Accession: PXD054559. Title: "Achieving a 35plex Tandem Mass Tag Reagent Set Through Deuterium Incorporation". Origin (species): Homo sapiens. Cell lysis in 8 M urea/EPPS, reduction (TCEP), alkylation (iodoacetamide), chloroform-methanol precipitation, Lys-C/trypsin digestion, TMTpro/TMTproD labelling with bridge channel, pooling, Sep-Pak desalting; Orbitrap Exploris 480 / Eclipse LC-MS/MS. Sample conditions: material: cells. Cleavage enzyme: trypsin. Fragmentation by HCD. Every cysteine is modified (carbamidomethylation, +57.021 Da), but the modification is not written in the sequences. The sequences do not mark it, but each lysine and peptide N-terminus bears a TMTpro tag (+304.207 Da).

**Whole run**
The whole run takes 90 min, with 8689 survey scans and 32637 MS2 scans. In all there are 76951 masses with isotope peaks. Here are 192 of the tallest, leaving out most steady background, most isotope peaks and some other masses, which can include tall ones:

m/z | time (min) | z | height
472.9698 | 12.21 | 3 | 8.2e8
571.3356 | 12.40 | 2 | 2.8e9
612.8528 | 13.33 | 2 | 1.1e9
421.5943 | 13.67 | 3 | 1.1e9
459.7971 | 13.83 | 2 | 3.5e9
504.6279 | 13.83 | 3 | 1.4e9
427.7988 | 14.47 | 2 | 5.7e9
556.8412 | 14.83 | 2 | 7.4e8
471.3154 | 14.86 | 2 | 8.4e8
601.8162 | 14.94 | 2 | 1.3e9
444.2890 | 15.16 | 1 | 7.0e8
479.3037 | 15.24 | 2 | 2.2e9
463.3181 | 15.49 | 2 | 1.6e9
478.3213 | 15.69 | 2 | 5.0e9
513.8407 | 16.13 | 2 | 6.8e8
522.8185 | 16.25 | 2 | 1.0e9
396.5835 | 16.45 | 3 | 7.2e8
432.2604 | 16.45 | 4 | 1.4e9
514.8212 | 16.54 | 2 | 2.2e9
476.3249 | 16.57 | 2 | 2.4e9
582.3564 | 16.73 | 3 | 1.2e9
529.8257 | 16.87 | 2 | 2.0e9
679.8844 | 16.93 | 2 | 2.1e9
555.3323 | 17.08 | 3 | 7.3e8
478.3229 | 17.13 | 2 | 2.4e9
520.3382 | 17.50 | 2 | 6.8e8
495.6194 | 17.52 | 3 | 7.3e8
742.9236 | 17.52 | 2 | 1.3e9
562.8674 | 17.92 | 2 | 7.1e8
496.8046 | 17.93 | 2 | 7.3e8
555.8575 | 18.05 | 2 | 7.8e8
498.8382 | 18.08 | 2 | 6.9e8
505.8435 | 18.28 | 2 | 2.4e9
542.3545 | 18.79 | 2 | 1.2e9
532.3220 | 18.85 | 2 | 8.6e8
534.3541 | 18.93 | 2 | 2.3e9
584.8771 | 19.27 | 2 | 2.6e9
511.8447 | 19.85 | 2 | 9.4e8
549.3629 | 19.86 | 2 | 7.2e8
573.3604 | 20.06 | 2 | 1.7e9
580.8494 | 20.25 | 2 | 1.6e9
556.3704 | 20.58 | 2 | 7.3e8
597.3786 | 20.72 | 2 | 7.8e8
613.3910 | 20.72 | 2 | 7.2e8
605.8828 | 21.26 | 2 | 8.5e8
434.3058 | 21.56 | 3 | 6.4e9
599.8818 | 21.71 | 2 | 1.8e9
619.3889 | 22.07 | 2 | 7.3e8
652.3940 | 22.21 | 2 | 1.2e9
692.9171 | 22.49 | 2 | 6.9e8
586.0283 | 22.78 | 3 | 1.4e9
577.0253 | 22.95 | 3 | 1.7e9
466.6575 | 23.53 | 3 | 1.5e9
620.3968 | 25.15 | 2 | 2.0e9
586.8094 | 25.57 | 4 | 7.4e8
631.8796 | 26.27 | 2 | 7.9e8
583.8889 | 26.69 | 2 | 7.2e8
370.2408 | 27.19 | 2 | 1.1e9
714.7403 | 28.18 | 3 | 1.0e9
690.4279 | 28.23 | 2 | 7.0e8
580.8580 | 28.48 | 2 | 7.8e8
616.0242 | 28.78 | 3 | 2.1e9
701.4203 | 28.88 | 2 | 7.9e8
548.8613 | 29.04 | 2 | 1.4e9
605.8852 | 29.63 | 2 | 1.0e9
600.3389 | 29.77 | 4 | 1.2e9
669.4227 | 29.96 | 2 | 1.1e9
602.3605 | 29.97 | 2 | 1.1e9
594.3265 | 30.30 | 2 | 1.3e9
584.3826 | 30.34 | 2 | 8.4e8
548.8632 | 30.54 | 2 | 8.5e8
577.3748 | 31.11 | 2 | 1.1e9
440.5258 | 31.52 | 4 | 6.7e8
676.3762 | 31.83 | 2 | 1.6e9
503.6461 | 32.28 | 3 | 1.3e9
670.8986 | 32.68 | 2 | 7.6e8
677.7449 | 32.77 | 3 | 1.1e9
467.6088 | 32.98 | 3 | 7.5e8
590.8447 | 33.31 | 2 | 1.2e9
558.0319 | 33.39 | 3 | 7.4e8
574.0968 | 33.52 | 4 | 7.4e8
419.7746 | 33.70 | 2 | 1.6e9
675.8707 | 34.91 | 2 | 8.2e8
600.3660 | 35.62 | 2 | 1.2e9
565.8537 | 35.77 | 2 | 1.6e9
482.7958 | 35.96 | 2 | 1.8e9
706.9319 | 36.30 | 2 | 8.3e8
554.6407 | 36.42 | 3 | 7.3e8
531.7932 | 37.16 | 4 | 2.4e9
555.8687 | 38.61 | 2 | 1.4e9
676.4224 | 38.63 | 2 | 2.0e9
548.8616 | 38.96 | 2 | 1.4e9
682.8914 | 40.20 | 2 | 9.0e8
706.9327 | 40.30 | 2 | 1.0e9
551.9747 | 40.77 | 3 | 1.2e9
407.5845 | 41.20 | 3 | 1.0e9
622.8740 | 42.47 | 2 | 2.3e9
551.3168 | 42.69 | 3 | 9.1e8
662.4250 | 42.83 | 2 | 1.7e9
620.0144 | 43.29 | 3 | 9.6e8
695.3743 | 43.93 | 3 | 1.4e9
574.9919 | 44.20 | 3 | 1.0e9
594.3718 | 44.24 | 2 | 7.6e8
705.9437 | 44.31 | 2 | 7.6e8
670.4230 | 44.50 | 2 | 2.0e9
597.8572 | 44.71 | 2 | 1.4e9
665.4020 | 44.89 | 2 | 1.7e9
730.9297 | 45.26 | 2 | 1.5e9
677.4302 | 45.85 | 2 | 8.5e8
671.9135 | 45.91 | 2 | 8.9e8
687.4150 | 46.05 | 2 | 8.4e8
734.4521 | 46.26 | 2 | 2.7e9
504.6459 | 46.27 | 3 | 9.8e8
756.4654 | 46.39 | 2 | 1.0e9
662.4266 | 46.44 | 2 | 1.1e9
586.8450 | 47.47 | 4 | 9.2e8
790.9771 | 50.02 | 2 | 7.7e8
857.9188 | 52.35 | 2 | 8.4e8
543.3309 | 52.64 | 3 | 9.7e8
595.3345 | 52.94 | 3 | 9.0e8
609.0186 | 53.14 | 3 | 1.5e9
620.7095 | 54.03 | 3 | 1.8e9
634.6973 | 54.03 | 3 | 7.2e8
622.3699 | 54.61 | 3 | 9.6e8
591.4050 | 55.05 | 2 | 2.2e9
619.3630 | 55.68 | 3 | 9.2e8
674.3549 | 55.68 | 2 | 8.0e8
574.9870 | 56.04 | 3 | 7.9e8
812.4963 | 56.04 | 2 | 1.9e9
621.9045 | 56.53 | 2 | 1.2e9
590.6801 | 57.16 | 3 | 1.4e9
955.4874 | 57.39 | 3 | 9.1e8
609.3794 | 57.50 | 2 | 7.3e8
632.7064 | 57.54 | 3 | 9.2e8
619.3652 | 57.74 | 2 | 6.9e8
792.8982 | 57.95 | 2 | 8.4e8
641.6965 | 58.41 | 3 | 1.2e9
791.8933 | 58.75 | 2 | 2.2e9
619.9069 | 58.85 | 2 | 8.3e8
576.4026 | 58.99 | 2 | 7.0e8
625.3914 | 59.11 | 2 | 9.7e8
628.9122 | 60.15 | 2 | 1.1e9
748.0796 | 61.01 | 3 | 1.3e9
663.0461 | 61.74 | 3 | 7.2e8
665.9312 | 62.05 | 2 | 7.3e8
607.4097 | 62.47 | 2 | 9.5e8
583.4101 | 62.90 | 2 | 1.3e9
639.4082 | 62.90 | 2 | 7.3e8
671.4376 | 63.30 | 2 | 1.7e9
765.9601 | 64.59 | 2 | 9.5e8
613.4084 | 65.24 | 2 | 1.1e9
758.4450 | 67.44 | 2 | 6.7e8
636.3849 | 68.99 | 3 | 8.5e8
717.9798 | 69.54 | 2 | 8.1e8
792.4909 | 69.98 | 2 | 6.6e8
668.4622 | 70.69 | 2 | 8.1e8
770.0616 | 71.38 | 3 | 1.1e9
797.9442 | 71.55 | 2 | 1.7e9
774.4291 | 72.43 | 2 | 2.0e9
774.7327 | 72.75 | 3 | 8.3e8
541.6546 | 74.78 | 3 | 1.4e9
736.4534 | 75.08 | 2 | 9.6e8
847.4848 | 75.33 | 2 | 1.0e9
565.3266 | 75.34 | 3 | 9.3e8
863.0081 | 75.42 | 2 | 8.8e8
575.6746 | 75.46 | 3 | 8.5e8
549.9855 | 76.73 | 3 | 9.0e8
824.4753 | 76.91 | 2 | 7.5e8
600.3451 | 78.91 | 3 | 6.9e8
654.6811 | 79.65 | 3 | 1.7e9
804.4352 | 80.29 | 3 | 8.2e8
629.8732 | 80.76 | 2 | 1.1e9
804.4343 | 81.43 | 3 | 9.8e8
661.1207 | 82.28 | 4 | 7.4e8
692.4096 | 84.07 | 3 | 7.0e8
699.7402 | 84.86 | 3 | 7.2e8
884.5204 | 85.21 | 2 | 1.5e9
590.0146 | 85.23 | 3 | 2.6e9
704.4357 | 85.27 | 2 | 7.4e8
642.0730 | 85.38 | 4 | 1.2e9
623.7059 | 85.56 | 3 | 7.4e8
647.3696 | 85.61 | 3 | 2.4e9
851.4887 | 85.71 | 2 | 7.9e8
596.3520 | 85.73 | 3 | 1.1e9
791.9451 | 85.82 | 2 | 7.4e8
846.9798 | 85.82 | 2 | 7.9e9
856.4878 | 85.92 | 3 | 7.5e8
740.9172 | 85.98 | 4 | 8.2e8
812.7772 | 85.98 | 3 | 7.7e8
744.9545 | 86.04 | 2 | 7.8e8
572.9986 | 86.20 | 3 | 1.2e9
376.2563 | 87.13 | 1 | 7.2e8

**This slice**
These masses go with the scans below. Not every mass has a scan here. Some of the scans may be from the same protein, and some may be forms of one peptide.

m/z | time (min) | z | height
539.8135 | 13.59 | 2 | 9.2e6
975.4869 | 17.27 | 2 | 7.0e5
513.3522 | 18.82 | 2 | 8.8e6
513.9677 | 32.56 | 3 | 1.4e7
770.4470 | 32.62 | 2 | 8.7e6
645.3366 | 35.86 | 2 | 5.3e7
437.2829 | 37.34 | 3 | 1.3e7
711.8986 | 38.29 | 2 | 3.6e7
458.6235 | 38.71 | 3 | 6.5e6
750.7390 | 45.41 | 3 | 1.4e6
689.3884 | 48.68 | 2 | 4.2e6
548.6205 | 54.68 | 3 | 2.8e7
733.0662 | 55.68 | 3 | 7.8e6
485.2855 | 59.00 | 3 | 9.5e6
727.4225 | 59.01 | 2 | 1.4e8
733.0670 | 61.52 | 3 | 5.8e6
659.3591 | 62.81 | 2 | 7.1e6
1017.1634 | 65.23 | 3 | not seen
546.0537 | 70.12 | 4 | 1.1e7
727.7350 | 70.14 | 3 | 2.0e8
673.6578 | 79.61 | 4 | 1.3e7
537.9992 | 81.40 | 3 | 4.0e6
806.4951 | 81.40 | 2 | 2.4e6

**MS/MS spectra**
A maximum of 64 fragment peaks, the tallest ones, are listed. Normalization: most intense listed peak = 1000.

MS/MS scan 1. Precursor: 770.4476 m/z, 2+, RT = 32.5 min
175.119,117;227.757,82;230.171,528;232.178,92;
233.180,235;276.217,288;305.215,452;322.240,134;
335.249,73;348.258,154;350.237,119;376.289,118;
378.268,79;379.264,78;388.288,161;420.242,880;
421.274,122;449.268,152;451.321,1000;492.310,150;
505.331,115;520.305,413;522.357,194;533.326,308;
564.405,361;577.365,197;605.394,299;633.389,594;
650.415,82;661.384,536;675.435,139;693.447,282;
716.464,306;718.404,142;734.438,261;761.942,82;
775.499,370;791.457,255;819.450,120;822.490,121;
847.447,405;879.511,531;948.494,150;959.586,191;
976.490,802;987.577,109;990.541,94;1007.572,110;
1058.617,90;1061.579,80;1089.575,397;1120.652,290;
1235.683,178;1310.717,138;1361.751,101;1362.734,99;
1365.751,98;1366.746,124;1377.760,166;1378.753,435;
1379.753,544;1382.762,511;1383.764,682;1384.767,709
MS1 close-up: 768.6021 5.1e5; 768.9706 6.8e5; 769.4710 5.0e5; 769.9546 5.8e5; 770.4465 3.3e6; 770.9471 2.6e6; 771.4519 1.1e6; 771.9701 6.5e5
Candidates, best first:
1. DLQGEEIK [very high, 99%]
Matched peaks:
175.119,117 <?>;227.757,82 <?>;230.171,528 <?>;232.178,92 <?>;
233.180,235 <?>;276.217,288 <?>;305.215,452 <whole tag>;322.240,134 <?>;
335.249,73 <?>;348.258,154 <?>;350.237,119 <?>;376.289,118 <?>;
378.268,79 <?>;379.264,78 <?>;388.288,161 <?>;420.242,880 <b1>;
421.274,122 <?>;449.268,152 <?>;451.321,1000 <y1>;492.310,150 <?>;
505.331,115 <a2>;520.305,413 <?>;522.357,194 <?>;533.326,308 <b2>;
564.405,361 <y2>;577.365,197 <?>;605.394,299 <?>;633.389,594 <a3>;
650.415,82 <?>;661.384,536 <b3>;675.435,139 <y3-H2O>;693.447,282 <y3>;
716.464,306 <?>;718.404,142 <b4>;734.438,261 <?>;761.942,82 <?>;
775.499,370 <?>;791.457,255 <?>;819.450,120 <a5>;822.490,121 <y4>;
847.447,405 <b5>;879.511,531 <y5>;948.494,150 <a6>;959.586,191 <?>;
976.490,802 <b6>;987.577,109 <?>;990.541,94 <y6-NH3>;1007.572,110 <y6>;
1058.617,90 <?>;1061.579,80 <a7>;1089.575,397 <b7>;1120.652,290 <y7>;
1235.683,178 <?>;1310.717,138 <?>;1361.751,101 <?>;1362.734,99 <?>;
1365.751,98 <?>;1366.746,124 <?>;1377.760,166 <?>;1378.753,435 <?>;
1379.753,544 <?>;1382.762,511 <?>;1383.764,682 <?>;1384.767,709 <?>

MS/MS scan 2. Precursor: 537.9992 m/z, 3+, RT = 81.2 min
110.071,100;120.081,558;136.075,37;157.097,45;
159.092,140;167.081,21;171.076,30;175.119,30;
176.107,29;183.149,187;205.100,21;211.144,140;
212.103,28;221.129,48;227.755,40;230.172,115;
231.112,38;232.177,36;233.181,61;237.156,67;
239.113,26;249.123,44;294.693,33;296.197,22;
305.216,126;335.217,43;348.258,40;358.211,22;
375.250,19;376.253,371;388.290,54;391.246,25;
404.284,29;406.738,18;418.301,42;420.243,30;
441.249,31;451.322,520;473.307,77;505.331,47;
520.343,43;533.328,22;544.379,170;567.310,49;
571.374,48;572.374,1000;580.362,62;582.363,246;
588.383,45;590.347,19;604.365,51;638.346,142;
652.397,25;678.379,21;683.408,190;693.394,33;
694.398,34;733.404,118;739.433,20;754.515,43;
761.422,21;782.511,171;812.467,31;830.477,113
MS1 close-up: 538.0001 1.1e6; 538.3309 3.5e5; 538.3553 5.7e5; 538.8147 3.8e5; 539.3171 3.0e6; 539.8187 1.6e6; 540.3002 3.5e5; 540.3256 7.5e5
Candidates, best first:
1. APVPLFTMK [very high, 99%]
Matched peaks:
110.071,100 <?>;120.081,558 <Imm-F>;136.075,37 <?>;157.097,45 <?>;
159.092,140 <?>;167.081,21 <?>;171.076,30 <?>;175.119,30 <?>;
176.107,29 <?>;183.149,187 <int(PL-CO)>;205.100,21 <?>;211.144,140 <int(PL)>;
212.103,28 <?>;221.129,48 <int(FT-CO)>;227.755,40 <?>;230.172,115 <?>;
231.112,38 <int(FT-H2O)>;232.177,36 <?>;233.181,61 <?>;237.156,67 <?>;
239.113,26 <?>;249.123,44 <int(FT)>;294.693,33 <?>;296.197,22 <?>;
305.216,126 <whole tag>;335.217,43 <?>;348.258,40 <a1>;358.211,22 <int(PLF)>;
375.250,19 <?>;376.253,371 <b1>;388.290,54 <?>;391.246,25 <?>;
404.284,29 <?>;406.738,18 <y4-H2O^2+>;418.301,42 <?>;420.243,30 <?>;
441.249,31 <?>;451.322,520 <y1>;473.307,77 <b2>;505.331,47 <?>;
520.343,43 <?>;533.328,22 <?>;544.379,170 <a3>;567.310,49 <?>;
571.374,48 <?>;572.374,1000 <b3>;580.362,62 <?>;582.363,246 <y2>;
588.383,45 <?>;590.347,19 <?>;604.365,51 <?>;638.346,142 <?>;
652.397,25 <?>;678.379,21 <?>;683.408,190 <y3>;693.394,33 <?>;
694.398,34 <?>;733.404,118 <?>;739.433,20 <?>;754.515,43 <a5>;
761.422,21 <?>;782.511,171 <b5>;812.467,31 <y4-H2O>;830.477,113 <y4>

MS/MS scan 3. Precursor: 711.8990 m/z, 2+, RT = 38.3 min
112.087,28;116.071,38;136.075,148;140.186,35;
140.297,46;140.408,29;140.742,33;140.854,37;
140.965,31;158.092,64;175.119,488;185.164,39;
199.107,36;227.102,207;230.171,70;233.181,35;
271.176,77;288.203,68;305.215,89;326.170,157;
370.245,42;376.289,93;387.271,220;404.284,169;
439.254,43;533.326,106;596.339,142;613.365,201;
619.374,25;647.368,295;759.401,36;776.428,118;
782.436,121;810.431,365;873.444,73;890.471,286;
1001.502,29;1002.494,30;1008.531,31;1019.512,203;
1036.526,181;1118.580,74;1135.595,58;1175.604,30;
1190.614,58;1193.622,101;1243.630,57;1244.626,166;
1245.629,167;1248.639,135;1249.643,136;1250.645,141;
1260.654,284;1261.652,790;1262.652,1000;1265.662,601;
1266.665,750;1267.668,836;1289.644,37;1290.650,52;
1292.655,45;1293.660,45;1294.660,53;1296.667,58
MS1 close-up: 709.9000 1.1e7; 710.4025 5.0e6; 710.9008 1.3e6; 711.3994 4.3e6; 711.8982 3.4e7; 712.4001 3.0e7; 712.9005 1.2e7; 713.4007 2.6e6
Candidates, best first:
1. VENYPEVIR [very high, 99%]
Matched peaks:
112.087,28 <Imm-R-NH3>;116.071,38 <?>;136.075,148 <Imm-Y>;140.186,35 <?>;
140.297,46 <?>;140.408,29 <?>;140.742,33 <?>;140.854,37 <?>;
140.965,31 <?>;158.092,64 <y1-NH3>;175.119,488 <y1>;185.164,39 <?>;
199.107,36 <?>;227.102,207 <?>;230.171,70 <?>;233.181,35 <?>;
271.176,77 <y2-NH3>;288.203,68 <y2>;305.215,89 <whole tag>;326.170,157 <int(PEV)>;
370.245,42 <y3-NH3>;376.289,93 <a1>;387.271,220 <y3>;404.284,169 <b1>;
439.254,43 <int(PEVI)>;533.326,106 <b2>;596.339,142 <y5-NH3>;613.365,201 <y5>;
619.374,25 <a3>;647.368,295 <b3>;759.401,36 <y6-NH3>;776.428,118 <y6>;
782.436,121 <a4>;810.431,365 <b4>;873.444,73 <y7-NH3>;890.471,286 <y7>;
1001.502,29 <y8-H2O>;1002.494,30 <y8-NH3>;1008.531,31 <a6>;1019.512,203 <y8>;
1036.526,181 <b6>;1118.580,74 <?>;1135.595,58 <b7>;1175.604,30 <?>;
1190.614,58 <?>;1193.622,101 <?>;1243.630,57 <?>;1244.626,166 <?>;
1245.629,167 <?>;1248.639,135 <?>;1249.643,136 <?>;1250.645,141 <?>;
1260.654,284 <?>;1261.652,790 <?>;1262.652,1000 <?>;1265.662,601 <?>;
1266.665,750 <?>;1267.668,836 <?>;1289.644,37 <?>;1290.650,52 <?>;
1292.655,45 <?>;1293.660,45 <?>;1294.660,53 <?>;1296.667,58 <?>

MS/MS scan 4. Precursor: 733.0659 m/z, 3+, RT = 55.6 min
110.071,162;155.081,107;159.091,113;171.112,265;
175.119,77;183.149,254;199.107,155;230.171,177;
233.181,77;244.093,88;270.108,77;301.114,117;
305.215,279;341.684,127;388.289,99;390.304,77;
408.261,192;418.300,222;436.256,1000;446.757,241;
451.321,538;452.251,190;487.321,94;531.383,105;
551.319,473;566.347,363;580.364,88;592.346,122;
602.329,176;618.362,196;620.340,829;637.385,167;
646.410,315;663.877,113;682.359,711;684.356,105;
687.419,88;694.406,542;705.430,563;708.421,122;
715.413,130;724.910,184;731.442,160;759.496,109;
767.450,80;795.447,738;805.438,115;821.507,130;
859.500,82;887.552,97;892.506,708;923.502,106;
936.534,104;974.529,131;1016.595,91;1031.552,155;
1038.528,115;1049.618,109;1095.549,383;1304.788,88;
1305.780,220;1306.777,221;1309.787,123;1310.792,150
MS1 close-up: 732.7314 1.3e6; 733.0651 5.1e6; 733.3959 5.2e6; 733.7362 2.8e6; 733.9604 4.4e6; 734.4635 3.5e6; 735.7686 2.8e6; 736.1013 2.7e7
Candidates, best first:
1. M(ox)VMIQDGPLPTGADK [high, 95%]
Matched peaks:
110.071,162 <?>;155.081,107 <?>;159.091,113 <?>;171.112,265 <?>;
175.119,77 <?>;183.149,254 <?>;199.107,155 <?>;230.171,177 <?>;
233.181,77 <?>;244.093,88 <int(GAD)>;270.108,77 <int(DGP)>;301.114,117 <int(QDG)>;
305.215,279 <whole tag>;341.684,127 <?>;388.289,99 <?>;390.304,77 <?>;
408.261,192 <?>;418.300,222 <?>;436.256,1000 <?>;446.757,241 <y6^2+>;
451.321,538 <y1>;452.251,190 <b1>;487.321,94 <b2-CH4SO>;531.383,105 <?>;
551.319,473 <b2>;566.347,363 <y2>;580.364,88 <?>;592.346,122 <?>;
602.329,176 <?>;618.362,196 <b3-CH4SO>;620.340,829 <?>;637.385,167 <y3>;
646.410,315 <?>;663.877,113 <?>;682.359,711 <b3>;684.356,105 <?>;
687.419,88 <?>;694.406,542 <y4>;705.430,563 <?>;708.421,122 <?>;
715.413,130 <?>;724.910,184 <?>;731.442,160 <b4-CH4SO>;759.496,109 <?>;
767.450,80 <a4>;795.447,738 <b4>;805.438,115 <?>;821.507,130 <?>;
859.500,82 <b5-CH4SO>;887.552,97 <?>;892.506,708 <y6>;923.502,106 <b5>;
936.534,104 <?>;974.529,131 <b6-CH4SO>;1016.595,91 <?>;1031.552,155 <b7-CH4SO>;
1038.528,115 <b6>;1049.618,109 <?>;1095.549,383 <b7>;1304.788,88 <?>;
1305.780,220 <?>;1306.777,221 <?>;1309.787,123 <?>;1310.792,150 <?>

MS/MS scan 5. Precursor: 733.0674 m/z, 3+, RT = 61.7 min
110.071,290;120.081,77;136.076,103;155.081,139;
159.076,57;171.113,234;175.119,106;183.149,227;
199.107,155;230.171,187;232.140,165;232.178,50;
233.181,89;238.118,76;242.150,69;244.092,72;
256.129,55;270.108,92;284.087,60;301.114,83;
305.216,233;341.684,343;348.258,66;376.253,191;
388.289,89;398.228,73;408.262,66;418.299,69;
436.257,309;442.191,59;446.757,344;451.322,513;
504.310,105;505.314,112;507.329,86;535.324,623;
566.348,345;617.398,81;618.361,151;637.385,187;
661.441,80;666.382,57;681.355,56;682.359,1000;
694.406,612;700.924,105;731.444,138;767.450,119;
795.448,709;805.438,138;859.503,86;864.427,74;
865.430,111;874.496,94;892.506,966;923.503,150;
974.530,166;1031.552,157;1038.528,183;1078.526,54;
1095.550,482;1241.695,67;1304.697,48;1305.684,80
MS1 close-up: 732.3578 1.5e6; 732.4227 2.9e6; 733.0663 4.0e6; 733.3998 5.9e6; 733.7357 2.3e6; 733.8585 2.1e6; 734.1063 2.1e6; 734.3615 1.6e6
The same precursor as scan 4, but 6 min later. A modification may sit on another residue here, which would move the fragments between the two sites. Shared peaks include scan 4's b6, b7, y1, y2, y3, y4, y6 and y6^2+.
Candidates, best first:
1. MVM(ox)IQDGPLPTGADK [very high, 99%]
Matched peaks:
110.071,290 <?>;120.081,77 <?>;136.076,103 <?>;155.081,139 <int(GP)>;
159.076,57 <int(TG)>;171.113,234 <int(PT-CO)>;175.119,106 <?>;183.149,227 <?>;
199.107,155 <int(PT)>;230.171,187 <?>;232.140,165 <?>;232.178,50 <?>;
233.181,89 <?>;238.118,76 <int(PTG-H2O)>;242.150,69 <int(IQ)>;244.092,72 <int(QD)>;
256.129,55 <int(PTG)>;270.108,92 <int(DGP)>;284.087,60 <?>;301.114,83 <int(QDG)>;
305.216,233 <whole tag>;341.684,343 <?>;348.258,66 <?>;376.253,191 <?>;
388.289,89 <?>;398.228,73 <y5^2+>;408.262,66 <a1>;418.299,69 <?>;
436.257,309 <b1>;442.191,59 <int(PTGAD)>;446.757,344 <y6^2+>;451.322,513 <y1>;
504.310,105 <?>;505.314,112 <?>;507.329,86 <a2>;535.324,623 <b2>;
566.348,345 <y2>;617.398,81 <?>;618.361,151 <b3-CH4SO>;637.385,187 <y3>;
661.441,80 <?>;666.382,57 <?>;681.355,56 <?>;682.359,1000 <b3>;
694.406,612 <y4>;700.924,105 <?>;731.444,138 <b4-CH4SO>;767.450,119 <a4>;
795.448,709 <b4>;805.438,138 <?>;859.503,86 <b5-CH4SO>;864.427,74 <?>;
865.430,111 <?>;874.496,94 <y6-H2O>;892.506,966 <y6>;923.503,150 <b5>;
974.530,166 <b6-CH4SO>;1031.552,157 <b7-CH4SO>;1038.528,183 <b6>;1078.526,54 <b7-NH3>;
1095.550,482 <b7>;1241.695,67 <b9-CH4SO>;1304.697,48 <?>;1305.684,80 <b9>

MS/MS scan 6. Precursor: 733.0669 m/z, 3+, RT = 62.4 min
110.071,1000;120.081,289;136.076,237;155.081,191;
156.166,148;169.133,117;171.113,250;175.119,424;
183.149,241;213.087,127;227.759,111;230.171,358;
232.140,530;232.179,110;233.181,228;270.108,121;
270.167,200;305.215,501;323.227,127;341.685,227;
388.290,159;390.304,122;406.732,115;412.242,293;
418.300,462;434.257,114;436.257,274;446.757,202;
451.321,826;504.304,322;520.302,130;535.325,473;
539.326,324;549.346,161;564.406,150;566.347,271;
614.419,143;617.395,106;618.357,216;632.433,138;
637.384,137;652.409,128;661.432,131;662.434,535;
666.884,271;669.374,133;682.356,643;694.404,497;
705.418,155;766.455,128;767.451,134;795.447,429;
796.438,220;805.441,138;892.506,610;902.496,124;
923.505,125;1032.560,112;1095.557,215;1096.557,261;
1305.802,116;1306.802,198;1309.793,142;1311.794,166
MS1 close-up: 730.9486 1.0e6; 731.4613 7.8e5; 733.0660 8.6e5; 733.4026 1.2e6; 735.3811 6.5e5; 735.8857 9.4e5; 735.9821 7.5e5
Same precursor as scan 5. The peaks in common include scan 5's b5, b7, y1, y2, y3, y4, y6 and y6^2+.
Candidates, best first:
1. MVM(ox)IQDGPLPTGADK [very high, 99%]
Matched peaks:
110.071,1000 <?>;120.081,289 <?>;136.076,237 <?>;155.081,191 <?>;
156.166,148 <?>;169.133,117 <?>;171.113,250 <?>;175.119,424 <?>;
183.149,241 <?>;213.087,127 <?>;227.759,111 <?>;230.171,358 <?>;
232.140,530 <?>;232.179,110 <?>;233.181,228 <?>;270.108,121 <int(DGP)>;
270.167,200 <?>;305.215,501 <whole tag>;323.227,127 <?>;341.685,227 <?>;
388.290,159 <?>;390.304,122 <?>;406.732,115 <?>;412.242,293 <?>;
418.300,462 <?>;434.257,114 <?>;436.257,274 <b1>;446.757,202 <y6^2+>;
451.321,826 <y1>;504.304,322 <?>;520.302,130 <?>;535.325,473 <b2>;
539.326,324 <?>;549.346,161 <?>;564.406,150 <?>;566.347,271 <y2>;
614.419,143 <?>;617.395,106 <?>;618.357,216 <b3-CH4SO>;632.433,138 <?>;
637.384,137 <y3>;652.409,128 <?>;661.432,131 <?>;662.434,535 <?>;
666.884,271 <?>;669.374,133 <?>;682.356,643 <b3>;694.404,497 <y4>;
705.418,155 <?>;766.455,128 <?>;767.451,134 <a4>;795.447,429 <b4>;
796.438,220 <?>;805.441,138 <?>;892.506,610 <y6>;902.496,124 <?>;
923.505,125 <b5>;1032.560,112 <?>;1095.557,215 <b7>;1096.557,261 <b7 M+1>;
1305.802,116 <?>;1306.802,198 <?>;1309.793,142 <?>;1311.794,166 <?>

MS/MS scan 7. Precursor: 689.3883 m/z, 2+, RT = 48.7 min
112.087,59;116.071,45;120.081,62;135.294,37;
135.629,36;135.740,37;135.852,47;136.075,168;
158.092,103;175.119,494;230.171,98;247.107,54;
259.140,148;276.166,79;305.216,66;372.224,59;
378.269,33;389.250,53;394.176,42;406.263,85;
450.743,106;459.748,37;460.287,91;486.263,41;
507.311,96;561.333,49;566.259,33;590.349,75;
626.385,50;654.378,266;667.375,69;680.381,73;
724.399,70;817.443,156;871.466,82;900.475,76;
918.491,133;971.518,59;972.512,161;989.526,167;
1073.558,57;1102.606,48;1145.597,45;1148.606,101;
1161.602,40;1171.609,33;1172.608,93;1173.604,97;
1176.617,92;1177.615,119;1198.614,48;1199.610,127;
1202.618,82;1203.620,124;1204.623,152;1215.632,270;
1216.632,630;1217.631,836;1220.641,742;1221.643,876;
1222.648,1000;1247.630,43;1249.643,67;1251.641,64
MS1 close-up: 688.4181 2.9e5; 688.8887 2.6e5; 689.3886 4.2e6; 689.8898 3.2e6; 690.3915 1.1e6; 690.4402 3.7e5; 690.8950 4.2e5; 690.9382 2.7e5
Candidates, best first:
1. TTFYTALTR [very high, 99%]
Matched peaks:
112.087,59 <Imm-R-NH3>;116.071,45 <?>;120.081,62 <Imm-F>;135.294,37 <?>;
135.629,36 <?>;135.740,37 <?>;135.852,47 <?>;136.075,168 <Imm-Y>;
158.092,103 <y1-NH3>;175.119,494 <y1>;230.171,98 <?>;247.107,54 <?>;
259.140,148 <y2-NH3>;276.166,79 <y2>;305.216,66 <whole tag>;372.224,59 <y3-NH3>;
378.269,33 <a1>;389.250,53 <y3>;394.176,42 <?>;406.263,85 <b1>;
450.743,106 <?>;459.748,37 <?>;460.287,91 <y4>;486.263,41 <?>;
507.311,96 <b2>;561.333,49 <y5>;566.259,33 <?>;590.349,75 <?>;
626.385,50 <a3>;654.378,266 <b3>;667.375,69 <?>;680.381,73 <p-H2O^2+>;
724.399,70 <y6>;817.443,156 <b4>;871.466,82 <y7>;900.475,76 <b5-H2O>;
918.491,133 <b5>;971.518,59 <b6-H2O>;972.512,161 <y8>;989.526,167 <b6>;
1073.558,57 <?>;1102.606,48 <b7>;1145.597,45 <?>;1148.606,101 <?>;
1161.602,40 <?>;1171.609,33 <?>;1172.608,93 <?>;1173.604,97 <?>;
1176.617,92 <?>;1177.615,119 <?>;1198.614,48 <?>;1199.610,127 <?>;
1202.618,82 <?>;1203.620,124 <?>;1204.623,152 <?>;1215.632,270 <?>;
1216.632,630 <?>;1217.631,836 <?>;1220.641,742 <?>;1221.643,876 <?>;
1222.648,1000 <?>;1247.630,43 <?>;1249.643,67 <?>;1251.641,64 <?>

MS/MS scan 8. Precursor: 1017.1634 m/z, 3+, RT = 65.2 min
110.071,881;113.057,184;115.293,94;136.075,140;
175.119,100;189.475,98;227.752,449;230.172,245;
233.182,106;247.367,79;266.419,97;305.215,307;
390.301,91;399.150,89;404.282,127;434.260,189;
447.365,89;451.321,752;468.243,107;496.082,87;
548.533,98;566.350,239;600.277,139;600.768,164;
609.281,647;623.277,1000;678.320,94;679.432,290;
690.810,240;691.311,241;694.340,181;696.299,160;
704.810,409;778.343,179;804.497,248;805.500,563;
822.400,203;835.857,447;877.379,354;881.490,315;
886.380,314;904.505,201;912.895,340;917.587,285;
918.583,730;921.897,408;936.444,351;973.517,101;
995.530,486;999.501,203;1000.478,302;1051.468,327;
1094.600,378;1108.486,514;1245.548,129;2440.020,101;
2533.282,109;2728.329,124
Candidates, best first:
1. EMEQNN(deam)GHYFDTAIVNSDLDK [very high, 98%]
Matched peaks:
110.071,881 <Imm-H>;113.057,184 <?>;115.293,94 <?>;136.075,140 <Imm-Y>;
175.119,100 <?>;189.475,98 <?>;227.752,449 <?>;230.172,245 <?>;
233.182,106 <?>;247.367,79 <?>;266.419,97 <?>;305.215,307 <whole tag>;
390.301,91 <?>;399.150,89 <?>;404.282,127 <?>;434.260,189 <b1>;
447.365,89 <?>;451.321,752 <y1>;468.243,107 <?>;496.082,87 <?>;
548.533,98 <?>;566.350,239 <y2>;600.277,139 <?>;600.768,164 <?>;
609.281,647 <?>;623.277,1000 <b8^2+>;678.320,94 <?>;679.432,290 <y3>;
690.810,240 <?>;691.311,241 <?>;694.340,181 <b3>;696.299,160 <b9-NH3^2+>;
704.810,409 <b9^2+>;778.343,179 <b10^2+>;804.497,248 <?>;805.500,563 <?>;
822.400,203 <b4>;835.857,447 <b11^2+>;877.379,354 <b12-H2O^2+>;881.490,315 <y5>;
886.380,314 <b12^2+>;904.505,201 <?>;912.895,340 <b13-H2O^2+>;917.587,285 <?>;
918.583,730 <?>;921.897,408 <b13^2+>;936.444,351 <b5>;973.517,101 <?>;
995.530,486 <y6>;999.501,203 <?>;1000.478,302 <?>;1051.468,327 <b6>;
1094.600,378 <y7>;1108.486,514 <b7>;1245.548,129 <b8>;2440.020,101 <?>;
2533.282,109 <?>;2728.329,124 <?>

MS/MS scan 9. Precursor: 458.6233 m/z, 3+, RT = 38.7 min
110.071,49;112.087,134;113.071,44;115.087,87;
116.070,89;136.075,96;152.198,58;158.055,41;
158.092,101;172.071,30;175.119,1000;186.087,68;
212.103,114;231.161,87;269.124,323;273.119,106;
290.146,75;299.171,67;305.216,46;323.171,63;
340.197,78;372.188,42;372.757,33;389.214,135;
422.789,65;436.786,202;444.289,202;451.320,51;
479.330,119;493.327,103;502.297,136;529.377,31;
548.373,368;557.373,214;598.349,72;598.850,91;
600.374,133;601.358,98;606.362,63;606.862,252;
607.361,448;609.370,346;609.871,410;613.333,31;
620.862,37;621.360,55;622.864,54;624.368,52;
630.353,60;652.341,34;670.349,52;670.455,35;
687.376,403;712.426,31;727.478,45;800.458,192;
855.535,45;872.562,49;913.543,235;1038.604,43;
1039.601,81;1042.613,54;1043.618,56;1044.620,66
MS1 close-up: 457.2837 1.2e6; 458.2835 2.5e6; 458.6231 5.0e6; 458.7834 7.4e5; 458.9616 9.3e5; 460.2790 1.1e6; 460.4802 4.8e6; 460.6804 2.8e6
Candidates, best first:
1. RLLGQIVDR [very high, 99%]
Matched peaks:
110.071,49 <?>;112.087,134 <Imm-R-NH3>;113.071,44 <?>;115.087,87 <?>;
116.070,89 <?>;136.075,96 <?>;152.198,58 <?>;158.055,41 <?>;
158.092,101 <y1-NH3>;172.071,30 <?>;175.119,1000 <y1>;186.087,68 <int(GQ)>;
212.103,114 <?>;231.161,87 <b1^2+>;269.124,323 <?>;273.119,106 <y2-NH3>;
290.146,75 <y2>;299.171,67 <int(LGQ)>;305.216,46 <whole tag>;323.171,63 <?>;
340.197,78 <?>;372.188,42 <y3-NH3>;372.757,33 <b4^2+>;389.214,135 <y3>;
422.789,65 <?>;436.786,202 <b5^2+>;444.289,202 <?>;451.320,51 <?>;
479.330,119 <?>;493.327,103 <b6^2+>;502.297,136 <y4>;529.377,31 <?>;
548.373,368 <?>;557.373,214 <b2-NH3>;598.349,72 <?>;598.850,91 <?>;
600.374,133 <b8^2+>;601.358,98 <?>;606.362,63 <?>;606.862,252 <?>;
607.361,448 <?>;609.370,346 <?>;609.871,410 <?>;613.333,31 <y5-NH3>;
620.862,37 <?>;621.360,55 <?>;622.864,54 <?>;624.368,52 <?>;
630.353,60 <y5>;652.341,34 <?>;670.349,52 <y6-NH3>;670.455,35 <b3-NH3>;
687.376,403 <y6>;712.426,31 <?>;727.478,45 <b4-NH3>;800.458,192 <y7>;
855.535,45 <b5-NH3>;872.562,49 <b5>;913.543,235 <y8>;1038.604,43 <?>;
1039.601,81 <?>;1042.613,54 <?>;1043.618,56 <?>;1044.620,66 <?>

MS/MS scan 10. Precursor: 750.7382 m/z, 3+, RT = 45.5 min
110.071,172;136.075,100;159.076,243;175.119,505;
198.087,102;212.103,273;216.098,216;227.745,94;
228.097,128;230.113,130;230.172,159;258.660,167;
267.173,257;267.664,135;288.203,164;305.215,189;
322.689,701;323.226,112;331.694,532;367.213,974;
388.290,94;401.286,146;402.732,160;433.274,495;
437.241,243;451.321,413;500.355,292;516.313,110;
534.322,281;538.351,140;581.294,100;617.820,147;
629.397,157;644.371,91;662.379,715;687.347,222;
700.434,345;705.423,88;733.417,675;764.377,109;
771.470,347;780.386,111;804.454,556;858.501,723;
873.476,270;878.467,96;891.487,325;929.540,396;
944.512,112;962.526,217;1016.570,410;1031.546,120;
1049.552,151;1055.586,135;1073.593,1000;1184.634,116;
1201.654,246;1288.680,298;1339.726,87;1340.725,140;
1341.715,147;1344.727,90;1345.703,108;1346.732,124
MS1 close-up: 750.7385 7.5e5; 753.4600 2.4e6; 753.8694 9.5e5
Candidates, best first:
1. QTQAASASQGSASAAEVLLR [very high, 99%]
Matched peaks:
110.071,172 <?>;136.075,100 <?>;159.076,243 <int(AS)>;175.119,505 <y1>;
198.087,102 <int(SQ-H2O)>;212.103,273 <int(TQ-H2O)>;216.098,216 <int(SQ)>;227.745,94 <?>;
228.097,128 <?>;230.113,130 <int(TQ)>;230.172,159 <?>;258.660,167 <?>;
267.173,257 <?>;267.664,135 <?>;288.203,164 <y2>;305.215,189 <whole tag>;
322.689,701 <?>;323.226,112 <?>;331.694,532 <?>;367.213,974 <?>;
388.290,94 <?>;401.286,146 <y3>;402.732,160 <?>;433.274,495 <b1>;
437.241,243 <?>;451.321,413 <?>;500.355,292 <y4>;516.313,110 <b2-H2O>;
534.322,281 <b2>;538.351,140 <?>;581.294,100 <?>;617.820,147 <?>;
629.397,157 <y5>;644.371,91 <b3-H2O>;662.379,715 <b3>;687.347,222 <?>;
700.434,345 <y6>;705.423,88 <a4>;733.417,675 <b4>;764.377,109 <?>;
771.470,347 <y7>;780.386,111 <?>;804.454,556 <b5>;858.501,723 <y8>;
873.476,270 <b6-H2O>;878.467,96 <?>;891.487,325 <b6>;929.540,396 <y9>;
944.512,112 <b7-H2O>;962.526,217 <b7>;1016.570,410 <y10>;1031.546,120 <b8-H2O>;
1049.552,151 <b8>;1055.586,135 <y11-H2O>;1073.593,1000 <y11>;1184.634,116 <y12-NH3>;
1201.654,246 <y12>;1288.680,298 <y13>;1339.726,87 <?>;1340.725,140 <?>;
1341.715,147 <y14-H2O>;1344.727,90 <?>;1345.703,108 <?>;1346.732,124 <?>

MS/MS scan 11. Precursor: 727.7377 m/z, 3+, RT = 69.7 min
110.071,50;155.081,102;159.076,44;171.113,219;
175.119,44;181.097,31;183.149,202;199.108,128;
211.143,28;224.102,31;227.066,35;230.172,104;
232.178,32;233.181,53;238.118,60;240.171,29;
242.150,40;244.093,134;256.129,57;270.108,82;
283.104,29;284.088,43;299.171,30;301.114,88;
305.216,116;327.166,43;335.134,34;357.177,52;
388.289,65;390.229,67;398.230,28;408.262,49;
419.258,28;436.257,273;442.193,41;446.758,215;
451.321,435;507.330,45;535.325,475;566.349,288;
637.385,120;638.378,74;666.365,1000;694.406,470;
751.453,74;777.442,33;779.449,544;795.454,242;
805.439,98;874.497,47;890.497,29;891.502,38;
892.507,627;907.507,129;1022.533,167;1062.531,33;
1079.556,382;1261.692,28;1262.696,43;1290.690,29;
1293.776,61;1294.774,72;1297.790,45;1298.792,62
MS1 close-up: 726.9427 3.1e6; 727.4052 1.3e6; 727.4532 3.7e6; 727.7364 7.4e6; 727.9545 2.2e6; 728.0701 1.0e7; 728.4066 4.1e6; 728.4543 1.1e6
Relative to scan 4, this peptide measures about 15.98 Da lighter. The peaks in common include that scan's y1, y2, y3, y4, y6 and y6^2+. Moved by the same mass: scan 4's b1 to 436.257, b2 to 535.325, b3 to 666.365, b4 to 779.449, b5 to 907.507.
Candidates, best first:
1. MVMIQDGPLPTGADK [very high, 99%]
Matched peaks:
110.071,50 <?>;155.081,102 <int(GP)>;159.076,44 <int(TG)>;171.113,219 <int(PT-CO)>;
175.119,44 <?>;181.097,31 <int(PT-H2O)>;183.149,202 <int(PL-CO)>;199.108,128 <int(PT)>;
211.143,28 <int(PL)>;224.102,31 <?>;227.066,35 <?>;230.172,104 <?>;
232.178,32 <?>;233.181,53 <?>;238.118,60 <int(PTG-H2O)>;240.171,29 <?>;
242.150,40 <int(IQ)>;244.093,134 <int(QD)>;256.129,57 <int(PTG)>;270.108,82 <int(DGP)>;
283.104,29 <?>;284.088,43 <?>;299.171,30 <?>;301.114,88 <int(QDG)>;
305.216,116 <whole tag>;327.166,43 <int(PTGA)>;335.134,34 <?>;357.177,52 <int(IQD)>;
388.289,65 <?>;390.229,67 <?>;398.230,28 <y5^2+>;408.262,49 <a1>;
419.258,28 <?>;436.257,273 <b1>;442.193,41 <int(PTGAD)>;446.758,215 <y6^2+>;
451.321,435 <y1>;507.330,45 <a2>;535.325,475 <b2>;566.349,288 <y2>;
637.385,120 <y3>;638.378,74 <?>;666.365,1000 <b3>;694.406,470 <y4>;
751.453,74 <a4>;777.442,33 <y5-H2O>;779.449,544 <b4>;795.454,242 <y5>;
805.439,98 <?>;874.497,47 <y6-H2O>;890.497,29 <?>;891.502,38 <?>;
892.507,627 <y6>;907.507,129 <b5>;1022.533,167 <b6>;1062.531,33 <b7-NH3>;
1079.556,382 <b7>;1261.692,28 <?>;1262.696,43 <?>;1290.690,29 <?>;
1293.776,61 <?>;1294.774,72 <?>;1297.790,45 <?>;1298.792,62 <?>

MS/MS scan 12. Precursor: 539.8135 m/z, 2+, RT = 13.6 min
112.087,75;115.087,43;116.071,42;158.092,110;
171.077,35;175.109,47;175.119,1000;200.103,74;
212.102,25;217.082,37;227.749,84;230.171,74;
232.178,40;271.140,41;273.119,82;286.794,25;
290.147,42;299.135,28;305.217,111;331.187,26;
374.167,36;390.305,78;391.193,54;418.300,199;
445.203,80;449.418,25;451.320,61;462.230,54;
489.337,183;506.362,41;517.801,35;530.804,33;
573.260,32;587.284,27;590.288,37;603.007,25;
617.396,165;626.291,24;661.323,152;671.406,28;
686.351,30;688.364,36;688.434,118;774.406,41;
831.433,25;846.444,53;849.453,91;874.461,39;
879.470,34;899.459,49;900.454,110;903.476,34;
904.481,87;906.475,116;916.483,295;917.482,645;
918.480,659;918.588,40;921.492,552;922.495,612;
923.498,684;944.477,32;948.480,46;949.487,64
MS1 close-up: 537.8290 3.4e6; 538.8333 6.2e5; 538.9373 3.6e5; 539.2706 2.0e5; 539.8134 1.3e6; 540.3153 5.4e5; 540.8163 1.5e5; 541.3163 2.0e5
Candidates, best first:
1. IAQATDR [high, 95%]
Matched peaks:
112.087,75 <Imm-R-NH3>;115.087,43 <?>;116.071,42 <?>;158.092,110 <y1-NH3>;
171.077,35 <?>;175.109,47 <?>;175.119,1000 <y1>;200.103,74 <?>;
212.102,25 <?>;217.082,37 <?>;227.749,84 <?>;230.171,74 <?>;
232.178,40 <?>;271.140,41 <int(AQA)>;273.119,82 <y2-NH3>;286.794,25 <?>;
290.147,42 <y2>;299.135,28 <?>;305.217,111 <whole tag>;331.187,26 <?>;
374.167,36 <y3-NH3>;390.305,78 <a1>;391.193,54 <y3>;418.300,199 <b1>;
445.203,80 <y4-NH3>;449.418,25 <?>;451.320,61 <?>;462.230,54 <y4>;
489.337,183 <b2>;506.362,41 <?>;517.801,35 <?>;530.804,33 <p-H2O^2+>;
573.260,32 <y5-NH3>;587.284,27 <?>;590.288,37 <y5>;603.007,25 <?>;
617.396,165 <b3>;626.291,24 <?>;661.323,152 <y6>;671.406,28 <b4-NH3>;
686.351,30 <?>;688.364,36 <?>;688.434,118 <b4>;774.406,41 <?>;
831.433,25 <?>;846.444,53 <?>;849.453,91 <?>;874.461,39 <?>;
879.470,34 <?>;899.459,49 <?>;900.454,110 <?>;903.476,34 <?>;
904.481,87 <?>;906.475,116 <?>;916.483,295 <?>;917.482,645 <?>;
918.480,659 <?>;918.588,40 <?>;921.492,552 <?>;922.495,612 <?>;
923.498,684 <?>;944.477,32 <?>;948.480,46 <?>;949.487,64 <?>

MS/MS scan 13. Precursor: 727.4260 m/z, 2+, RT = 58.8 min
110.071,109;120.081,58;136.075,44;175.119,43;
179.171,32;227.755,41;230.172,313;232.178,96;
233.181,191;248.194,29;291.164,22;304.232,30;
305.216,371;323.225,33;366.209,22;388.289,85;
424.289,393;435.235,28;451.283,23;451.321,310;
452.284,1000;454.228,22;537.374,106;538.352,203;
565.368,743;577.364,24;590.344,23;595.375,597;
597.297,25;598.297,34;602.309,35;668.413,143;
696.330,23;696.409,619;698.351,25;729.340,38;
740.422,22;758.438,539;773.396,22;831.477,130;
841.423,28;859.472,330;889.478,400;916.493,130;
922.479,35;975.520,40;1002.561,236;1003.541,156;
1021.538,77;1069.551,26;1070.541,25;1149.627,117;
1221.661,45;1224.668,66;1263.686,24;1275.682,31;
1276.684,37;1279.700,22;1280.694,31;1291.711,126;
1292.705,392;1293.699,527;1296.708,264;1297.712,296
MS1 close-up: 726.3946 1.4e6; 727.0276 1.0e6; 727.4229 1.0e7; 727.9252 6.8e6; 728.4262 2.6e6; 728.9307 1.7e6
Candidates, best first:
1. FLMYGSK [very high, 99%]
Matched peaks:
110.071,109 <?>;120.081,58 <Imm-F>;136.075,44 <Imm-Y>;175.119,43 <?>;
179.171,32 <?>;227.755,41 <?>;230.172,313 <?>;232.178,96 <?>;
233.181,191 <?>;248.194,29 <?>;291.164,22 <?>;304.232,30 <?>;
305.216,371 <whole tag>;323.225,33 <?>;366.209,22 <?>;388.289,85 <?>;
424.289,393 <a1>;435.235,28 <?>;451.283,23 <?>;451.321,310 <y1>;
452.284,1000 <b1>;454.228,22 <?>;537.374,106 <a2>;538.352,203 <y2>;
565.368,743 <b2>;577.364,24 <y3-H2O>;590.344,23 <?>;595.375,597 <y3>;
597.297,25 <?>;598.297,34 <?>;602.309,35 <?>;668.413,143 <a3>;
696.330,23 <?>;696.409,619 <b3>;698.351,25 <?>;729.340,38 <?>;
740.422,22 <y4-H2O>;758.438,539 <y4>;773.396,22 <?>;831.477,130 <a4>;
841.423,28 <?>;859.472,330 <b4>;889.478,400 <y5>;916.493,130 <b5>;
922.479,35 <?>;975.520,40 <?>;1002.561,236 <y6>;1003.541,156 <?>;
1021.538,77 <?>;1069.551,26 <?>;1070.541,25 <?>;1149.627,117 <?>;
1221.661,45 <?>;1224.668,66 <?>;1263.686,24 <?>;1275.682,31 <?>;
1276.684,37 <?>;1279.700,22 <?>;1280.694,31 <?>;1291.711,126 <?>;
1292.705,392 <?>;1293.699,527 <?>;1296.708,264 <?>;1297.712,296 <?>

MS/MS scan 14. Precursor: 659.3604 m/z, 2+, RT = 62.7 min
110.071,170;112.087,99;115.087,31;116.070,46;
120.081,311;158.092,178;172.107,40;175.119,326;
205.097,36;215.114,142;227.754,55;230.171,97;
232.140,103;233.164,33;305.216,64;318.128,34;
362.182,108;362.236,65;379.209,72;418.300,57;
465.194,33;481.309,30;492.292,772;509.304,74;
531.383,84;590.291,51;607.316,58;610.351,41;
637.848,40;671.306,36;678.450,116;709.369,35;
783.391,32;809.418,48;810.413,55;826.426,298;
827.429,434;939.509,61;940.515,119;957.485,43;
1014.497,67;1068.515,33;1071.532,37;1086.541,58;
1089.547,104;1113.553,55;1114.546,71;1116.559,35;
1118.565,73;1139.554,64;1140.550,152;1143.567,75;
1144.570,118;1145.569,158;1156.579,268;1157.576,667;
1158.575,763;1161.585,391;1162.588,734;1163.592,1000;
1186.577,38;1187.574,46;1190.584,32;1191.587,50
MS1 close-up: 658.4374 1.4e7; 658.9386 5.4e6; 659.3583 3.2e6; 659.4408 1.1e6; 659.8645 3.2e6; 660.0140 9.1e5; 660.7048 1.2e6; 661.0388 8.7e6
Candidates, best first:
1. GFTTDLFGR [very high, 99%]
Matched peaks:
110.071,170 <?>;112.087,99 <Imm-R-NH3>;115.087,31 <?>;116.070,46 <?>;
120.081,311 <Imm-F>;158.092,178 <y1-NH3>;172.107,40 <?>;175.119,326 <y1>;
205.097,36 <?>;215.114,142 <y2-NH3>;227.754,55 <?>;230.171,97 <?>;
232.140,103 <y2>;233.164,33 <?>;305.216,64 <whole tag>;318.128,34 <int(TTD)>;
362.182,108 <y3-NH3>;362.236,65 <b1>;379.209,72 <y3>;418.300,57 <?>;
465.194,33 <int(FTTD)>;481.309,30 <a2>;492.292,772 <y4>;509.304,74 <b2>;
531.383,84 <?>;590.291,51 <y5-NH3>;607.316,58 <y5>;610.351,41 <b3>;
637.848,40 <?>;671.306,36 <?>;678.450,116 <?>;709.369,35 <?>;
783.391,32 <?>;809.418,48 <y7>;810.413,55 <?>;826.426,298 <b5>;
827.429,434 <?>;939.509,61 <b6>;940.515,119 <?>;957.485,43 <?>;
1014.497,67 <?>;1068.515,33 <?>;1071.532,37 <?>;1086.541,58 <?>;
1089.547,104 <?>;1113.553,55 <?>;1114.546,71 <?>;1116.559,35 <?>;
1118.565,73 <?>;1139.554,64 <?>;1140.550,152 <?>;1143.567,75 <?>;
1144.570,118 <?>;1145.569,158 <?>;1156.579,268 <?>;1157.576,667 <?>;
1158.575,763 <?>;1161.585,391 <?>;1162.588,734 <?>;1163.592,1000 <?>;
1186.577,38 <?>;1187.574,46 <?>;1190.584,32 <?>;1191.587,50 <?>

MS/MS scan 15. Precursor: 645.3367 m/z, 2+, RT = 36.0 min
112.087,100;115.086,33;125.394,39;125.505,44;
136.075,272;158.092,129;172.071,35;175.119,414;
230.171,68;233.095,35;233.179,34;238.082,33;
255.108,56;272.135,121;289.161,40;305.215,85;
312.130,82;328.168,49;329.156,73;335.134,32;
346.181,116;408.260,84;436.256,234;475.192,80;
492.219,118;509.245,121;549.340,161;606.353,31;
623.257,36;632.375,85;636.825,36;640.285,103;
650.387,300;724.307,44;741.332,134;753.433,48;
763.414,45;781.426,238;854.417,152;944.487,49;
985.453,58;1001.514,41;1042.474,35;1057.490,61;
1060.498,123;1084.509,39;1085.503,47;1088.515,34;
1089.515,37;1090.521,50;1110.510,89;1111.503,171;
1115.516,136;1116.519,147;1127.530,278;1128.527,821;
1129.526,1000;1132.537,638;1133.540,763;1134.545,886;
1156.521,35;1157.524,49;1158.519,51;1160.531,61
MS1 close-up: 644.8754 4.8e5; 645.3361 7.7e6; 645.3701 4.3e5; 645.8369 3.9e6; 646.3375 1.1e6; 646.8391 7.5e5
Candidates, best first:
1. MITMYGNR [very high, 99%]
Matched peaks:
112.087,100 <Imm-R-NH3>;115.086,33 <?>;125.394,39 <?>;125.505,44 <?>;
136.075,272 <Imm-Y>;158.092,129 <y1-NH3>;172.071,35 <?>;175.119,414 <y1>;
230.171,68 <?>;233.095,35 <?>;233.179,34 <?>;238.082,33 <?>;
255.108,56 <?>;272.135,121 <y2-NH3>;289.161,40 <y2>;305.215,85 <whole tag>;
312.130,82 <y5-NH3^2+>;328.168,49 <?>;329.156,73 <y3-NH3>;335.134,32 <int(YGN)>;
346.181,116 <y3>;408.260,84 <a1>;436.256,234 <b1>;475.192,80 <?>;
492.219,118 <y4-NH3>;509.245,121 <y4>;549.340,161 <b2>;606.353,31 <?>;
623.257,36 <y5-NH3>;632.375,85 <b3-H2O>;636.825,36 <p-NH3^2+>;640.285,103 <y5>;
650.387,300 <b3>;724.307,44 <y6-NH3>;741.332,134 <y6>;753.433,48 <a4>;
763.414,45 <b4-H2O>;781.426,238 <b4>;854.417,152 <y7>;944.487,49 <b5>;
985.453,58 <?>;1001.514,41 <b6>;1042.474,35 <?>;1057.490,61 <?>;
1060.498,123 <?>;1084.509,39 <?>;1085.503,47 <?>;1088.515,34 <?>;
1089.515,37 <?>;1090.521,50 <?>;1110.510,89 <?>;1111.503,171 <?>;
1115.516,136 <?>;1116.519,147 <?>;1127.530,278 <?>;1128.527,821 <?>;
1129.526,1000 <?>;1132.537,638 <?>;1133.540,763 <?>;1134.545,886 <?>;
1156.521,35 <?>;1157.524,49 <?>;1158.519,51 <?>;1160.531,61 <?>

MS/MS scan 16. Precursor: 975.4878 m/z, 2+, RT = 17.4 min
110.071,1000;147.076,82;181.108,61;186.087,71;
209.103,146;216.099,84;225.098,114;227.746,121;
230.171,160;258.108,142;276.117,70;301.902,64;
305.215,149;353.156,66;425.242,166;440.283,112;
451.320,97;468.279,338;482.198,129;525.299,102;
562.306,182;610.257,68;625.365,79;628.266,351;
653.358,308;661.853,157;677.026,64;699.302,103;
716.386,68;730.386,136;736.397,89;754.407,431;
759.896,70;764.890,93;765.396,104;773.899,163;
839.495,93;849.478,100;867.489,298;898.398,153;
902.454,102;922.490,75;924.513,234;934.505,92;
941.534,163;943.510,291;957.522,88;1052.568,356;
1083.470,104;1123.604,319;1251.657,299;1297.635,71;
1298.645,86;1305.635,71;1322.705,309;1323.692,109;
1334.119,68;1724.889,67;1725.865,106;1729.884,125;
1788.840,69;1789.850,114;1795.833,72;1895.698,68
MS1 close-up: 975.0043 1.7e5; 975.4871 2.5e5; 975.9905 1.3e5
Candidates, best first:
1. YGQTLGQAQAHSQEQ [very high, 99%]
Matched peaks:
110.071,1000 <Imm-H>;147.076,82 <y1>;181.108,61 <int(AH-CO)>;186.087,71 <int(GQ)>;
209.103,146 <int(AH)>;216.099,84 <int(SQ)>;225.098,114 <int(HS)>;227.746,121 <?>;
230.171,160 <?>;258.108,142 <y2-H2O>;276.117,70 <y2>;301.902,64 <?>;
305.215,149 <whole tag>;353.156,66 <int(HSQ)>;425.242,166 <?>;440.283,112 <a1>;
451.320,97 <?>;468.279,338 <b1>;482.198,129 <int(HSQE)>;525.299,102 <b2>;
562.306,182 <?>;610.257,68 <y5-H2O>;625.365,79 <a3>;628.266,351 <y5>;
653.358,308 <b3>;661.853,157 <?>;677.026,64 <?>;699.302,103 <y6>;
716.386,68 <?>;730.386,136 <b11^2+>;736.397,89 <b4-H2O>;754.407,431 <b4>;
759.896,70 <?>;764.890,93 <b12-H2O^2+>;765.396,104 <b12-NH3^2+>;773.899,163 <b12^2+>;
839.495,93 <a5>;849.478,100 <b5-H2O>;867.489,298 <b5>;898.398,153 <y8>;
902.454,102 <b14^2+>;922.490,75 <?>;924.513,234 <b6>;934.505,92 <?>;
941.534,163 <?>;943.510,291 <?>;957.522,88 <?>;1052.568,356 <b7>;
1083.470,104 <y10>;1123.604,319 <b8>;1251.657,299 <b9>;1297.635,71 <y12>;
1298.645,86 <y12 M+1>;1305.635,71 <?>;1322.705,309 <b10>;1323.692,109 <?>;
1334.119,68 <?>;1724.889,67 <?>;1725.865,106 <?>;1729.884,125 <?>;
1788.840,69 <?>;1789.850,114 <?>;1795.833,72 <?>;1895.698,68 <?>

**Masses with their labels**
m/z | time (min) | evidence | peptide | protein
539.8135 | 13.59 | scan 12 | IAQATDR | UBR7
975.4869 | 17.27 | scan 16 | YGQTLGQAQAHSQEQ | FUBP3
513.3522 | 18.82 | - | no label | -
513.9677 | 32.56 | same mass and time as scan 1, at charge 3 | DLQGEEIK | FANCD2
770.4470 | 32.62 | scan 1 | DLQGEEIK | FANCD2
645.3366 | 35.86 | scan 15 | MITMYGNR | XPO7
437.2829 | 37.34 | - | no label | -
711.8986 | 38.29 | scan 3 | VENYPEVIR | XPO7
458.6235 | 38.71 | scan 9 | RLLGQIVDR | FUBP3
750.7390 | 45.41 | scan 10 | QTQAASASQGSASAAEVLLR | NCLN
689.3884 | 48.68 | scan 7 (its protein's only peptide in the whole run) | TTFYTALTR | RANBP17 (rests on one peptide)
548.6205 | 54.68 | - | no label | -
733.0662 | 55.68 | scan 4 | M(ox)VMIQDGPLPTGADK | FUBP3
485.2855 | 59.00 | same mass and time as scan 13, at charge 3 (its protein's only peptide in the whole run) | FLMYGSK | PUM3 (rests on one peptide)
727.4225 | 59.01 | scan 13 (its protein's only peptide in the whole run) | FLMYGSK | PUM3 (rests on one peptide)
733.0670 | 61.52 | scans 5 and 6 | MVM(ox)IQDGPLPTGADK | FUBP3
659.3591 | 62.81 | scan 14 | GFTTDLFGR | HNRNPF
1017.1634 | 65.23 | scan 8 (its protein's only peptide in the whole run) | EMEQNN(deam)GHYFDTAIVNSDLDK | PALS1 (rests on one peptide)
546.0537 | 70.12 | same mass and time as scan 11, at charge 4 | MVMIQDGPLPTGADK | FUBP3
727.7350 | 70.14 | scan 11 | MVMIQDGPLPTGADK | FUBP3
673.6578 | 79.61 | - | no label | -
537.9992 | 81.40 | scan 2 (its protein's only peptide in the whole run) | APVPLFTMK | KIF18B (rests on one peptide)
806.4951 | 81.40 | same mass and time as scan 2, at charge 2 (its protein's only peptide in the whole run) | APVPLFTMK | KIF18B (rests on one peptide)

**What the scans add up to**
- Scans 3 and 15: 2 peptides of Exportin-7 (XPO7, Q9UIA9). These scans cover residues 349-357 and 805-812 of its 1087 residues.
- Scans 4, 5, 6, 9, 11 and 16: 3 peptides of Far upstream element-binding protein 3 (FUBP3, Q96I24). These scans cover residues 139-147, 196-210 and 558-572 of its 572 residues.